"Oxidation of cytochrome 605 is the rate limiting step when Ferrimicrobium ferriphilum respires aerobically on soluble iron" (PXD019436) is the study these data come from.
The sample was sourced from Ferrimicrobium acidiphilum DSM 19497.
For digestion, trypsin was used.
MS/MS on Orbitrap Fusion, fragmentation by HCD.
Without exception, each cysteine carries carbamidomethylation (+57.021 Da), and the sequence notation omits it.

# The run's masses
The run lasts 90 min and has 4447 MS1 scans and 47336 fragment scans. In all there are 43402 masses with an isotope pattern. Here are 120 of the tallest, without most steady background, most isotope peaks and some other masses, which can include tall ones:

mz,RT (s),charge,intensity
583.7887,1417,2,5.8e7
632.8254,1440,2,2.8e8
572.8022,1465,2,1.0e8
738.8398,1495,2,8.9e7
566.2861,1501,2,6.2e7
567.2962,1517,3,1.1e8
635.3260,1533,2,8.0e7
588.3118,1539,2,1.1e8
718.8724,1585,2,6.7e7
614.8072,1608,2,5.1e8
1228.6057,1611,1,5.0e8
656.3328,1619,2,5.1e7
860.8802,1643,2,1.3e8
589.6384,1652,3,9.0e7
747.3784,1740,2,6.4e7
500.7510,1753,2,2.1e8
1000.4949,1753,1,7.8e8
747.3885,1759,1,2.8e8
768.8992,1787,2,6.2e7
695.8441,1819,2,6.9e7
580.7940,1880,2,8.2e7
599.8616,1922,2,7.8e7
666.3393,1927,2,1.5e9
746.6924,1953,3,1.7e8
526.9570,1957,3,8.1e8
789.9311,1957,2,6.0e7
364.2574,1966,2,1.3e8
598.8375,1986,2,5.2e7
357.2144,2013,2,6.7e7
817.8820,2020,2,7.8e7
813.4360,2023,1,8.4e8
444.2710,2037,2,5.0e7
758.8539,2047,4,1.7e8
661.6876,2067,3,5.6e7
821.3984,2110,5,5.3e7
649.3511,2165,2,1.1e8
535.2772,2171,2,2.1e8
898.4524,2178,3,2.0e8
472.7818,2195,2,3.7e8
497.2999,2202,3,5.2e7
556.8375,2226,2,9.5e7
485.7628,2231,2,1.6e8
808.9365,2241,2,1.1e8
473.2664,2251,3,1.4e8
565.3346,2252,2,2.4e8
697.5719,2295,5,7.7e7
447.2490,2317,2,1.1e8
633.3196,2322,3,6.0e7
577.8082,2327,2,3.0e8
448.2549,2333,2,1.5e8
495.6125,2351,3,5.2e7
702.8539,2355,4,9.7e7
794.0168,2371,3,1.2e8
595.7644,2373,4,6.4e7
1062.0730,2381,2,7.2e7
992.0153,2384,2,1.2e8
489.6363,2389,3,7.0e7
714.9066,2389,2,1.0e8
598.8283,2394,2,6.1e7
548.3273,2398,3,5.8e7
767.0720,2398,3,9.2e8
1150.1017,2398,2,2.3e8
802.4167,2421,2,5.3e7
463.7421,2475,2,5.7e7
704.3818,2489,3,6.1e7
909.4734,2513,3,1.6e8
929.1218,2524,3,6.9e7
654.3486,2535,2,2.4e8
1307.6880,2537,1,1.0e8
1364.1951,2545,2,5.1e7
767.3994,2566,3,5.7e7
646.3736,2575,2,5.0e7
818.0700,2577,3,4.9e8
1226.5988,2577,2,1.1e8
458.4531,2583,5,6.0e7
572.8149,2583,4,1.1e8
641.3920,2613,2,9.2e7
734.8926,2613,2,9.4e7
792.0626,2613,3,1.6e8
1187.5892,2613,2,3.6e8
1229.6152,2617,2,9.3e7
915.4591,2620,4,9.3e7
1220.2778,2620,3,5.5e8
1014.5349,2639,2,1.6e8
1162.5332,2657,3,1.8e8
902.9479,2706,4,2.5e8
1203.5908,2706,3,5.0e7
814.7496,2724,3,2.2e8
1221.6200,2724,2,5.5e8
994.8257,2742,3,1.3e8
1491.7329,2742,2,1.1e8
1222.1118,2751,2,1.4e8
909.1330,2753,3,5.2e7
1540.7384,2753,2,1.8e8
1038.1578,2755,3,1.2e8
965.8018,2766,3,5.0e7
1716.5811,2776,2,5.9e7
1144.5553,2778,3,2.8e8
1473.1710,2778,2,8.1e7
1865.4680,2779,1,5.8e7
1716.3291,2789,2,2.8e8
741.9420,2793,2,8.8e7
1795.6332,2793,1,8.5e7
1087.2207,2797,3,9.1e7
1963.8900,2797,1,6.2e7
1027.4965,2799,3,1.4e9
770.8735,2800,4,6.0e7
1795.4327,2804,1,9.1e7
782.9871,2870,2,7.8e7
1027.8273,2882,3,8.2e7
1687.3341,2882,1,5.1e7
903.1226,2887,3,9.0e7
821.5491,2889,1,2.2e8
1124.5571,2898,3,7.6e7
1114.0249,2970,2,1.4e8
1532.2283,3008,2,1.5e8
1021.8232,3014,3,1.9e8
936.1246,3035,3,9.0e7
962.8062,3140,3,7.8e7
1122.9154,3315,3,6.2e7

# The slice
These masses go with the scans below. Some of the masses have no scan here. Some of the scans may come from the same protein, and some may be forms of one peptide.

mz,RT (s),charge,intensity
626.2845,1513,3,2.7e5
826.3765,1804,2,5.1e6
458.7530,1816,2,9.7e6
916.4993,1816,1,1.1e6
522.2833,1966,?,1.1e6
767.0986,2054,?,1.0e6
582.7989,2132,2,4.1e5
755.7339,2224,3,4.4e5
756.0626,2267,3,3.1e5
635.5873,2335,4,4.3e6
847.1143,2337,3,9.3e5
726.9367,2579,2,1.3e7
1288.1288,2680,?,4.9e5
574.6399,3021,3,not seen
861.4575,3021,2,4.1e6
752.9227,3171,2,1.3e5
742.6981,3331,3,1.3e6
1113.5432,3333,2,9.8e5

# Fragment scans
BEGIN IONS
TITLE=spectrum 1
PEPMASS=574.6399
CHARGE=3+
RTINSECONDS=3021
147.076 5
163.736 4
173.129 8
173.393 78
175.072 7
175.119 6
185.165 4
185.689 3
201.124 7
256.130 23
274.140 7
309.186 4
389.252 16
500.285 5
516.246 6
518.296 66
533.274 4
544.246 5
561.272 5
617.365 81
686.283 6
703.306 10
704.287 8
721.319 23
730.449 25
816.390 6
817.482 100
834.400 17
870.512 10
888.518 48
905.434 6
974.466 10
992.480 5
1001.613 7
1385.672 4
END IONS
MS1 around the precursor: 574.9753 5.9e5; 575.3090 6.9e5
Candidates, best first:
1. SSVFADNLASLVETLR - high
From: Type I restriction enzyme EcoKI subunit R (FEAC_19760, A0A0D8FT05)
Interpreted peaks: a2 (147.076), internal-SL-CO (173.129), b2 (175.072), y1 (175.119), internal-SL (201.124), b3-H2O (256.130), b3 (274.140), y5++ (309.186), y3 (389.252), y4-H2O (500.285), y4 (518.296), y5 (617.365), b7-H2O (703.306), b7-NH3 (704.287), b7 (721.319), y6 (730.449), b8-H2O (816.390), y7 (817.482), b8 (834.400), y8-H2O (870.512), y8 (888.518), b9 (905.434), b10-H2O (974.466), b10 (992.480), y9 (1001.613)

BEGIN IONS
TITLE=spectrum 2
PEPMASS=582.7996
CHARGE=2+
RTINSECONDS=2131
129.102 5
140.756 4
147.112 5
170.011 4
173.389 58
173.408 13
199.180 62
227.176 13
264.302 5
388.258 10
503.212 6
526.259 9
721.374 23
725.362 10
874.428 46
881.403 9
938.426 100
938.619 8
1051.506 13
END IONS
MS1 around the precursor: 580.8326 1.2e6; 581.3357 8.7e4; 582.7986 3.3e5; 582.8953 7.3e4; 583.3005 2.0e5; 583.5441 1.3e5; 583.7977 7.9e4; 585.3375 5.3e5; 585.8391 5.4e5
Candidates, best first:
1. LLGCWM(+15.99)GLAK - high
From: Type I restriction enzyme EcoKI subunit R (FEAC_19760, A0A0D8FT05)
Interpreted peaks: y1-H2O (129.102), y1 (147.112), a2 (199.180), b2 (227.176), y4 (388.258), y9++ (526.259), y6 (721.374), y8-CH4SO (874.428), y7 (881.403), y8 (938.426), y9 (1051.506)

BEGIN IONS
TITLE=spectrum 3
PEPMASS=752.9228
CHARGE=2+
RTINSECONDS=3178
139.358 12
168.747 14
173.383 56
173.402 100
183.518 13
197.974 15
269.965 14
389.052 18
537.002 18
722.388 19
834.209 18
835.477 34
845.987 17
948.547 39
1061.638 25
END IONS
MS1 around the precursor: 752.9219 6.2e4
Candidates, best first:
1. GDGTLLLLFESAIR - fairly high
From: Peptide chain release factor 3 (prfC, A0A0D8FVX0)
Interpreted peaks: y6 (722.388), y7 (835.477), y8 (948.547), y9 (1061.638)

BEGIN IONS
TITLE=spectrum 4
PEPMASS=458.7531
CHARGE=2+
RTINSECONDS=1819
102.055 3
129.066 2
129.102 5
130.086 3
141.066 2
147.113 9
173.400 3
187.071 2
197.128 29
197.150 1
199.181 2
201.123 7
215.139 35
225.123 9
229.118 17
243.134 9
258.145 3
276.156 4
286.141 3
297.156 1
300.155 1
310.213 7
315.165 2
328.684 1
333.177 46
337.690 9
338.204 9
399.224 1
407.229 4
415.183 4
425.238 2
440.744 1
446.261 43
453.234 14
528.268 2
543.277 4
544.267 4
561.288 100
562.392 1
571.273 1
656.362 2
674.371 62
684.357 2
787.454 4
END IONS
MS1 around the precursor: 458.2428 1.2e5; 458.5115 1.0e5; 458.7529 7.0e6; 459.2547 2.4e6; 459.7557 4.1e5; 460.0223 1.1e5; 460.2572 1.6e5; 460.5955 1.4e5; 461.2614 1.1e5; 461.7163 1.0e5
Candidates, best first:
1. ELIDIGEK - high
From: Type I restriction enzyme EcoKI subunit R (FEAC_19760, A0A0D8FT05)
Interpreted peaks: a1 (102.055), y1-H2O (129.102), y1-NH3 (130.086), y1 (147.113), internal-GE (187.071), internal-ID-CO (201.123), a2 (215.139), b2-H2O (225.123), internal-ID (229.118), b2 (243.134), y2-H2O (258.145), y2 (276.156), internal-DIG (286.141), internal-IGE (300.155), y3-H2O (315.165), y6-H2O++ (328.684), y3 (333.177), y6++ (337.690), b3-H2O (338.204), internal-IDIG (399.224), internal-DIGE (415.183), y4 (446.261), b4-H2O (453.234), y5-H2O (543.277), y5 (561.288), y6-H2O (656.362), y6 (674.371), y7 (787.454)

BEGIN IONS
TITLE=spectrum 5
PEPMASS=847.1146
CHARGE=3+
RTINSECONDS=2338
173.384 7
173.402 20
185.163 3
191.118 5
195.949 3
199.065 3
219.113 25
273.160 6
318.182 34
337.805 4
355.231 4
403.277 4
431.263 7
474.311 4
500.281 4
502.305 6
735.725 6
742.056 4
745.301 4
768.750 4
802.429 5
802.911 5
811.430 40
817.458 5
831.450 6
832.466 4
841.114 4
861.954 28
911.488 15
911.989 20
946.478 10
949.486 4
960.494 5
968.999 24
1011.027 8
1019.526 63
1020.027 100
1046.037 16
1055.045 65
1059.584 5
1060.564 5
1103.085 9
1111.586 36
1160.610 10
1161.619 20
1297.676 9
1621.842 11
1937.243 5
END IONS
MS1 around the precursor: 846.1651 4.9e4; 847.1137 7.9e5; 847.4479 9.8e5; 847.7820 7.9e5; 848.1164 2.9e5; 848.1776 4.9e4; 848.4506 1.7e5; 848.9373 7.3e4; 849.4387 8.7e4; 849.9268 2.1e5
Candidates, best first:
1. FAVLATDVTPNLHTIDTTHVFAR - high
From: Type I restriction enzyme EcoKI subunit R (FEAC_19760, A0A0D8FT05)
Interpreted peaks: a2 (191.118), b2 (219.113), b3 (318.182), b4 (431.263), a5 (474.311), b5 (502.305), y14-H2O++ (802.429), y14-NH3++ (802.911), y14++ (811.430), y7 (831.450), prec-H2O+++ (841.114), y15++ (861.954), y16++ (911.488), y16++ M+1 (911.989), y8 (946.478), y17-NH3++ (960.494), y17++ (968.999), y18++ (1019.526), y18++ M+1 (1020.027), y19-H2O++ (1046.037), y19++ (1055.045), y20++ (1111.586), y10 (1160.610), y11 (1297.676), y14 (1621.842)

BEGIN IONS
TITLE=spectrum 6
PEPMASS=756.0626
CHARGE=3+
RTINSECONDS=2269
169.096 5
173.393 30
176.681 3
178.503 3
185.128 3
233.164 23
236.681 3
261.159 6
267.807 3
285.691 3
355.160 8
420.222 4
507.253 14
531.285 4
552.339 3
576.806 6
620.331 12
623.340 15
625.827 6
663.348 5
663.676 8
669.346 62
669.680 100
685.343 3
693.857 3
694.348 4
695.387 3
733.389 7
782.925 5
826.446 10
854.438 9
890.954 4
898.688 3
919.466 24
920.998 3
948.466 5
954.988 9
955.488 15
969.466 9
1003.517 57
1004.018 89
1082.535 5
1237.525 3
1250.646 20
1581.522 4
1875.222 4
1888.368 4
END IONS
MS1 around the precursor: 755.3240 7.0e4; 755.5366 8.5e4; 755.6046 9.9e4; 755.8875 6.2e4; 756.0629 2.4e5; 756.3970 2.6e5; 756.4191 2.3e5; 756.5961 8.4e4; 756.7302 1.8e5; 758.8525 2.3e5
Candidates, best first:
1. FIPAGQ(+0.98)SVSKPAIDSFLSASSR - high
From: Type I restriction enzyme EcoKI subunit R (FEAC_19760, A0A0D8FT05)
Interpreted peaks: a2 (233.164), b2 (261.159), internal-PAGQ(+0.98) (355.160), y4 (420.222), y5 (507.253), y6 (620.331), y12++ (625.827), y20+++ (669.346), y20+++ M+1 (669.680), y14++ (733.389), y15++ (782.925), y16++ (826.446), y8 (854.438), y17++ (890.954), y18++ (919.466), y19++ (954.988), y19++ M+1 (955.488), y9 (969.466), y20++ (1003.517), y20++ M+1 (1004.018), y10 (1082.535), y12 (1250.646)

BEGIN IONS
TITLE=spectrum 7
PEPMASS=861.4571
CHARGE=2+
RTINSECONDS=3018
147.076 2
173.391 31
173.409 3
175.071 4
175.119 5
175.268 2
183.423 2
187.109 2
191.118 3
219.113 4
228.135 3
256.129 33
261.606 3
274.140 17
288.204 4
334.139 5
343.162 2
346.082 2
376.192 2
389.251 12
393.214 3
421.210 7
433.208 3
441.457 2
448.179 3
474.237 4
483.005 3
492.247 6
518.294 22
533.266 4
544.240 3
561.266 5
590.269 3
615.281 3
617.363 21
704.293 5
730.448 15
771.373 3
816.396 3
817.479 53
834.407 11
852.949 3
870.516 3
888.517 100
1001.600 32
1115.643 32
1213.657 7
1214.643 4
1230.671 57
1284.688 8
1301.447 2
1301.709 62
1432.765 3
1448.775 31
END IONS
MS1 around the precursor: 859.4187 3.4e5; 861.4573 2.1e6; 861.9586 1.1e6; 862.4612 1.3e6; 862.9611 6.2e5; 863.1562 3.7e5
The same neutral mass as scan 1, at another charge and at about the same time. Shared peaks include that scan's y1, y3, y4, y5, y6, y7, y8 and y9.
Candidates, best first:
1. SSVFADNLASLVETLR - high
From: Type I restriction enzyme EcoKI subunit R (FEAC_19760, A0A0D8FT05)
Interpreted peaks: a2 (147.076), b2 (175.071), y1 (175.119), internal-SV (187.109), internal-FA-CO (191.118), internal-FA (219.113), internal-NL (228.135), b3-H2O (256.129), b3 (274.140), y2 (288.204), internal-FAD (334.139), internal-DNL (343.162), y3 (389.251), a4 (393.214), b4 (421.210), internal-VFAD (433.208), b5-H2O (474.237), b5 (492.247), y4 (518.294), y5 (617.363), b7-NH3 (704.293), y6 (730.448), b8-H2O (816.396), y7 (817.479), b8 (834.407), prec-NH3++ (852.949), y8 (888.517), y9 (1001.600), y10 (1115.643), y11 (1230.671), y12-NH3 (1284.688), y12 (1301.709), y13 (1448.775)

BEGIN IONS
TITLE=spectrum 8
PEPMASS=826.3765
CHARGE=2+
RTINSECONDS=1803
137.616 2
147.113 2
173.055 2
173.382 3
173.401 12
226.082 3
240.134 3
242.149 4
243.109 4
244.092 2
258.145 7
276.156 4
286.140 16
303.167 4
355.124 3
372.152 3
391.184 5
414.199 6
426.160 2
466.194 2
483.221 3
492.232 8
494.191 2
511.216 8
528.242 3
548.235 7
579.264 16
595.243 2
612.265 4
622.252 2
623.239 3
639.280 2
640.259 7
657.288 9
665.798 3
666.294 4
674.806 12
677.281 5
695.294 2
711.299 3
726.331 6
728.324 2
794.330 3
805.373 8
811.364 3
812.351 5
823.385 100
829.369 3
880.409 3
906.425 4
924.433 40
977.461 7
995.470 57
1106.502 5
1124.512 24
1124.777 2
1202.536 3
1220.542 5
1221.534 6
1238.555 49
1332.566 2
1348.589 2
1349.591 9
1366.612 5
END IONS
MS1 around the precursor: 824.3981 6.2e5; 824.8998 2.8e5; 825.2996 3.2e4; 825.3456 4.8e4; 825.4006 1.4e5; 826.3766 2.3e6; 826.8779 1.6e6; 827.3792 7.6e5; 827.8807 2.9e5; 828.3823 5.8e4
Candidates, best first:
1. DGLQNEATPFSTDEK - high
From: Hydroxymethylglutaryl-CoA lyase YngG (yngG2, A0A0D8FUS3)
Interpreted peaks: y1 (147.113), b2 (173.055), internal-NE-H2O (226.082), internal-LQ (242.149), internal-QN (243.109), internal-NE (244.092), a3 (258.145), y2 (276.156), b3 (286.140), internal-QNE (372.152), y3 (391.184), b4 (414.199), y4 (492.232), b5-NH3 (511.216), b5 (528.242), internal-PFSTD (548.235), y5 (579.264), b6-H2O (639.280), b6-NH3 (640.259), b6 (657.288), y12-H2O++ (674.806), internal-PFSTDE (677.281), b7-NH3 (711.299), y6 (726.331), b7 (728.324), y7-H2O (805.373), b8-H2O (811.364), b8-NH3 (812.351), y7 (823.385), b8 (829.369), y8-H2O (906.425), y8 (924.433), y9-H2O (977.461), y9 (995.470), y10-H2O (1106.502), y10 (1124.512), y11-H2O (1220.542), y11-NH3 (1221.534), y11 (1238.555), y12-NH3 (1349.591), y12 (1366.612)

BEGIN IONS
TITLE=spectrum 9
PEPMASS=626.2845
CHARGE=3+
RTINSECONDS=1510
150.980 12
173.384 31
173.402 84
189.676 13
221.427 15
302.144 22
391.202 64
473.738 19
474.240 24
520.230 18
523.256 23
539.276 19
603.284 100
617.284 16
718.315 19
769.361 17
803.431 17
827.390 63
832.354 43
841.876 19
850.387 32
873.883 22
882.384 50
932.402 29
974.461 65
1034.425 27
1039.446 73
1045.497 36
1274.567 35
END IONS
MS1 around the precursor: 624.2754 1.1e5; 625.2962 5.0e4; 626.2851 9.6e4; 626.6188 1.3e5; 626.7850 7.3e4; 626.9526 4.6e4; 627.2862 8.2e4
Candidates, best first:
1. ISDRPEEFANDPDPM(+15.99)K - fairly high
From: a variant or close relative of Type I restriction enzyme EcoKI subunit R (FEAC_19760, A0A0D8FT05)
Interpreted peaks: y5++ (302.144), y3 (391.202), b9++ (523.256), y5 (603.284), y6 (718.315), b7 (827.390), y7 (832.354), y15-CH4SO++ (850.387), y15++ (882.384), b8 (974.461), b9 (1045.497), b11 (1274.567)

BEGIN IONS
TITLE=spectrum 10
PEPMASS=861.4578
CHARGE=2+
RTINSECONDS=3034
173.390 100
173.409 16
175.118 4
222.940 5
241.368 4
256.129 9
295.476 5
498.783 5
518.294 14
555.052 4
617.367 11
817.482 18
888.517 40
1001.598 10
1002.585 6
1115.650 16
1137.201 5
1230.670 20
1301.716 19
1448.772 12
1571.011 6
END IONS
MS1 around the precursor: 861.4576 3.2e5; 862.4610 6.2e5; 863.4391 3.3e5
The same precursor as scan 7 and at about the same time. The peaks in common include scan 7's y5, y7, y8, y9, y10, y11, y12 and y13.
Candidates, best first:
1. SSVFADNLASLVETLR - high
From: Type I restriction enzyme EcoKI subunit R (FEAC_19760, A0A0D8FT05)
Interpreted peaks: y1 (175.118), b3-H2O (256.129), y4 (518.294), y5 (617.367), y7 (817.482), y8 (888.517), y9 (1001.598), y10 (1115.650), y11 (1230.670), y12 (1301.716), y13 (1448.772)

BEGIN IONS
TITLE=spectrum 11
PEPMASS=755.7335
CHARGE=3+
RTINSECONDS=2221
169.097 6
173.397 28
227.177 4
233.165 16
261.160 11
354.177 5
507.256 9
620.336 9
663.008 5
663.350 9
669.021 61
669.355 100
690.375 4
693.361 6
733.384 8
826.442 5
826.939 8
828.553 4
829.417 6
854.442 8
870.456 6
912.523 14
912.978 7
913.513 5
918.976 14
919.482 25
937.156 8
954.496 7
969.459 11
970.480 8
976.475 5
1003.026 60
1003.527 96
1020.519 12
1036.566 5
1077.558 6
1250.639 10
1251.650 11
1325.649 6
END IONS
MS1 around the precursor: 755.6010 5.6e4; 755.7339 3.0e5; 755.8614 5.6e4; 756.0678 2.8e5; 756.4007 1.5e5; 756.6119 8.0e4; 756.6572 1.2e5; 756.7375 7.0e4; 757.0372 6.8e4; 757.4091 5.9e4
Compared with scan 6, the neutral mass is about 0.99 Da lighter. Recurring here: that scan's b2, y5, y6, y8, y9, y12, y14++ and y16++. Shifted by that mass, divided by the ion's charge: scan 6's y18++ to 918.976, y19++ to 954.496, y20++ to 1003.026, y20+++ to 669.021.
Candidates, best first:
1. FIPAGQSVSKPAIDSFLSASSR - fairly high
From: Type I restriction enzyme EcoKI subunit R (FEAC_19760, A0A0D8FT05)
Interpreted peaks: a2 (233.165), b2 (261.160), internal-PAGQ (354.177), y5 (507.256), y6 (620.336), y20+++ (669.021), y20+++ M+1 (669.355), y14++ (733.384), y16++ (826.442), y16++ M+1 (826.939), y8 (854.442), y18++ (918.976), y18++ M+1 (919.482), y19++ (954.496), y9 (969.459), y20++ (1003.026), y20++ M+1 (1003.527), y12 (1250.639), y12 M+1 (1251.650)

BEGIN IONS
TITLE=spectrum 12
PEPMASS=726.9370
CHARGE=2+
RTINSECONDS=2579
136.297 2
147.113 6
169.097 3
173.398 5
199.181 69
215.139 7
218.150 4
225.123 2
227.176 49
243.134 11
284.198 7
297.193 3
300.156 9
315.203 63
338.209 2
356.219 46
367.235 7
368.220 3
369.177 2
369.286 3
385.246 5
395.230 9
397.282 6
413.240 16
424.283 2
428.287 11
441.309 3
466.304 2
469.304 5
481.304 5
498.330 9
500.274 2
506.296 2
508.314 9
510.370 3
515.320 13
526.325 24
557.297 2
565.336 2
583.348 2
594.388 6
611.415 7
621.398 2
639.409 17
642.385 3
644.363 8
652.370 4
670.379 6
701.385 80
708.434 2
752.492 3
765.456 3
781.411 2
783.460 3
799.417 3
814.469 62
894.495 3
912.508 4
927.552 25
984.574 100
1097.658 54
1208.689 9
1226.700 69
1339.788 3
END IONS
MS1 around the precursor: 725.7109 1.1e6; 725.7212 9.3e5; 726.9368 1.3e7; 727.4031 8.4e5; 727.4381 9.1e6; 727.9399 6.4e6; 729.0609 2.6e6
Candidates, best first:
1. LIELGLLGESLPAK - high
From: Type I restriction enzyme EcoKI subunit R (FEAC_19760, A0A0D8FT05)
Interpreted peaks: y1 (147.113), internal-PA (169.097), a2 (199.181), internal-IE-CO (215.139), y2 (218.150), internal-IE-H2O (225.123), b2 (227.176), internal-IE (243.134), internal-LGL (284.198), y3-H2O (297.193), internal-ELG (300.156), y3 (315.203), b3-H2O (338.209), b3 (356.219), internal-LGLL (397.282), internal-IELG (413.240), y4 (428.287), a4 (441.309), b4 (469.304), a5 (498.330), b5-H2O (508.314), y5 (515.320), b5 (526.325), a6 (611.415), b6-H2O (621.398), b6 (639.409), y6 (644.363), y7 (701.385), b7 (752.492), y8 (814.469), y9 (927.552), y10 (984.574), y11 (1097.658), y12-H2O (1208.689), y12 (1226.700), y13 (1339.788)

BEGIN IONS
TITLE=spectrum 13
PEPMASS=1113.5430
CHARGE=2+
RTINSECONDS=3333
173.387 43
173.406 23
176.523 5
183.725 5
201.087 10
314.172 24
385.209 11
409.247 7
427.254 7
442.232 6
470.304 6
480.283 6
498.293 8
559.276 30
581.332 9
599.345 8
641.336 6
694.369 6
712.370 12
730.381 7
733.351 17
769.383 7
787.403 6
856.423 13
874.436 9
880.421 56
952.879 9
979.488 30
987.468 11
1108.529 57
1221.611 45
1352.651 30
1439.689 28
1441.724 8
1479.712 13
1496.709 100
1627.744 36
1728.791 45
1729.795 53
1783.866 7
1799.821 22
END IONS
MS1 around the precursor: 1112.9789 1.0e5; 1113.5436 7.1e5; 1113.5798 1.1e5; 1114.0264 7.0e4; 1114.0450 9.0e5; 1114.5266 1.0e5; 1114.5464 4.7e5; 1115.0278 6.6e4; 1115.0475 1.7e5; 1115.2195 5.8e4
Candidates, best first:
1. EALLATMGSMIEVFNSEVER - high
From: Type I restriction enzyme EcoKI subunit R (FEAC_19760, A0A0D8FT05)
Interpreted peaks: b2 (201.087), b3 (314.172), b4-H2O (409.247), b4 (427.254), b5-H2O (480.283), b5 (498.293), b6-H2O (581.332), b6 (599.345), b7-H2O (712.370), b7 (730.381), y6 (733.351), b8-H2O (769.383), b8 (787.403), b9-H2O (856.423), b9 (874.436), y7 (880.421), y8 (979.488), b10-H2O (987.468), y9 (1108.529), y10 (1221.611), y11 (1352.651), y12 (1439.689), y13 (1496.709), y14 (1627.744), y15 (1728.791), y15 M+1 (1729.795), y16 (1799.821)

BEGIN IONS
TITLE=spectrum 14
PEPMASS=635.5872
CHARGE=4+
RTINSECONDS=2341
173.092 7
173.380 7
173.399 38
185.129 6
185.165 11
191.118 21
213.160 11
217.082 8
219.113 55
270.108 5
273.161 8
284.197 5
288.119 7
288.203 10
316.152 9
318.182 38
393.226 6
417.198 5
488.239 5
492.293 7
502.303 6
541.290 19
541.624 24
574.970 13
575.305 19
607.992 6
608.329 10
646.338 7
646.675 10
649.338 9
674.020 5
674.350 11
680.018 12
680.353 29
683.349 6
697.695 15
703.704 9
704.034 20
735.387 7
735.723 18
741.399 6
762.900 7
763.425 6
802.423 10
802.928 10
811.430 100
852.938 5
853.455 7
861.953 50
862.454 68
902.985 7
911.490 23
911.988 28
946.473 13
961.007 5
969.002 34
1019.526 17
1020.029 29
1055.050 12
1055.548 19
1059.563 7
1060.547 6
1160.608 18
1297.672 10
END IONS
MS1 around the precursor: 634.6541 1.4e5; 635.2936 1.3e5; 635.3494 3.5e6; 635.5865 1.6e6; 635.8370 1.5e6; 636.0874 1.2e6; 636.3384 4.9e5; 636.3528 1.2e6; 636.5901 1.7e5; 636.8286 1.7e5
The same neutral mass as scan 5, at another charge and at about the same time. The peaks in common include scan 5's y10, y11, y14++, y15++, y16++, y17++, y18++ and y19++.
Candidates, best first:
1. FAVLATDVTPNLHTIDTTHVFAR - high
From: Type I restriction enzyme EcoKI subunit R (FEAC_19760, A0A0D8FT05)
Interpreted peaks: internal-AT (173.092), internal-LA (185.129), internal-VL-CO (185.165), a2 (191.118), internal-VL (213.160), internal-TD (217.082), b2 (219.113), internal-ATD-H2O (270.108), internal-AVL (284.197), internal-ATD (288.119), internal-TDV (316.152), b3 (318.182), y3 (393.226), internal-TDVT (417.198), y4 (492.293), b5 (502.303), y14+++ (541.290), y14+++ M+1 (541.624), y15+++ (574.970), y15+++ M+1 (575.305), y16+++ (607.992), y16+++ M+1 (608.329), y17+++ (646.338), y17+++ M+1 (646.675), y11++ (649.338), y18+++ (680.018), y18+++ M+1 (680.353), b19+++ (683.349), y19+++ (703.704), y19+++ M+1 (704.034), y20+++ (741.399), y13++ (762.900), y14-H2O++ (802.423), y14-H2O++ M+1 (802.928), y14++ (811.430), y15-H2O++ (852.938), y15++ (861.953), y15++ M+1 (862.454), y16-NH3++ (902.985), y16++ (911.490), y16++ M+1 (911.988), y8 (946.473), y17++ (969.002), y18++ (1019.526), y18++ M+1 (1020.029), y19++ (1055.050), y19++ M+1 (1055.548), y9 (1059.563), y10 (1160.608), y11 (1297.672)

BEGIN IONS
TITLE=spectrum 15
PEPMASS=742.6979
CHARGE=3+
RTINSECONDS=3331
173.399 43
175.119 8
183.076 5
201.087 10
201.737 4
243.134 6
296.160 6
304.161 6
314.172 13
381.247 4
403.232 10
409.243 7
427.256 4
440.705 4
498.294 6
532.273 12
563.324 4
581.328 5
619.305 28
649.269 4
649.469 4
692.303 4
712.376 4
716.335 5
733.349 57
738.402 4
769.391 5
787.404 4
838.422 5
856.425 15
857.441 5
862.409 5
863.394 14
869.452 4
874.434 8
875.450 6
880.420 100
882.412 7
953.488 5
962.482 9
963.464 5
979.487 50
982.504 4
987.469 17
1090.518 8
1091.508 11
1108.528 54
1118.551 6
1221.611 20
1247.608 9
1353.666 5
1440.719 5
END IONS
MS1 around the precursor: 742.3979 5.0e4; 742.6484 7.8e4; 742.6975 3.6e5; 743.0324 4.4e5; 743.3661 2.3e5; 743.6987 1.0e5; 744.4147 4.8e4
The same neutral mass as scan 13, at another charge and at about the same time. Shared peaks include that scan's b5, b8, b9, y6, y7, y8, y9 and y10.
Candidates, best first:
1. EALLATMGSMIEVFNSEVER - high
From: Type I restriction enzyme EcoKI subunit R (FEAC_19760, A0A0D8FT05)
Interpreted peaks: y1 (175.119), b2-H2O (183.076), b2 (201.087), internal-IE (243.134), b3-H2O (296.160), y2 (304.161), b3 (314.172), y3 (403.232), b4-H2O (409.243), b4 (427.256), b5 (498.294), y4 (532.273), b6-H2O (581.328), y5 (619.305), b7-H2O (712.376), y6 (733.349), b8-H2O (769.391), b8 (787.404), b9-H2O (856.425), y7-H2O (862.409), y7-NH3 (863.394), b9 (874.434), y7 (880.420), y8 (979.487), b10-H2O (987.469), y9-H2O (1090.518), y9-NH3 (1091.508), y9 (1108.528), b11 (1118.551), y10 (1221.611), b12 (1247.608)

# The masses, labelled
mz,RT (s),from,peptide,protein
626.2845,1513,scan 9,ISDRPEEFANDPDPM(+15.99)K,a variant or close relative of Type I restriction enzyme EcoKI subunit R (A0A0D8FT05)
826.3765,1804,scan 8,DGLQNEATPFSTDEK,yngG2
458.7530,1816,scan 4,ELIDIGEK,Type I restriction enzyme EcoKI subunit R (A0A0D8FT05)
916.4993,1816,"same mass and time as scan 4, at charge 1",ELIDIGEK,Type I restriction enzyme EcoKI subunit R (A0A0D8FT05)
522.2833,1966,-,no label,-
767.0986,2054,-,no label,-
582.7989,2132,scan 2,LLGCWM(+15.99)GLAK,Type I restriction enzyme EcoKI subunit R (A0A0D8FT05)
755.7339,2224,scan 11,FIPAGQSVSKPAIDSFLSASSR,Type I restriction enzyme EcoKI subunit R (A0A0D8FT05)
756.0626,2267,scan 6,FIPAGQ(+0.98)SVSKPAIDSFLSASSR,Type I restriction enzyme EcoKI subunit R (A0A0D8FT05)
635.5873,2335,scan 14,FAVLATDVTPNLHTIDTTHVFAR,Type I restriction enzyme EcoKI subunit R (A0A0D8FT05)
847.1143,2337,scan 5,FAVLATDVTPNLHTIDTTHVFAR,Type I restriction enzyme EcoKI subunit R (A0A0D8FT05)
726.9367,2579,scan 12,LIELGLLGESLPAK,Type I restriction enzyme EcoKI subunit R (A0A0D8FT05)
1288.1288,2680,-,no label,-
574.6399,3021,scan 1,SSVFADNLASLVETLR,Type I restriction enzyme EcoKI subunit R (A0A0D8FT05)
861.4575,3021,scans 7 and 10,SSVFADNLASLVETLR,Type I restriction enzyme EcoKI subunit R (A0A0D8FT05)
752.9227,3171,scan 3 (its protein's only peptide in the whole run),GDGTLLLLFESAIR,prfC (rests on one peptide)
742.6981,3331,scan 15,EALLATMGSMIEVFNSEVER,Type I restriction enzyme EcoKI subunit R (A0A0D8FT05)
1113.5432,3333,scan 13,EALLATMGSMIEVFNSEVER,Type I restriction enzyme EcoKI subunit R (A0A0D8FT05)

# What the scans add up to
- Scans 1, 2, 4, 5, 6, 7, 9, 10, 11, 12, 13, 14 and 15: 8 peptides of Type I restriction enzyme EcoKI subunit R (FEAC_19760, A0A0D8FT05) or of its close relatives.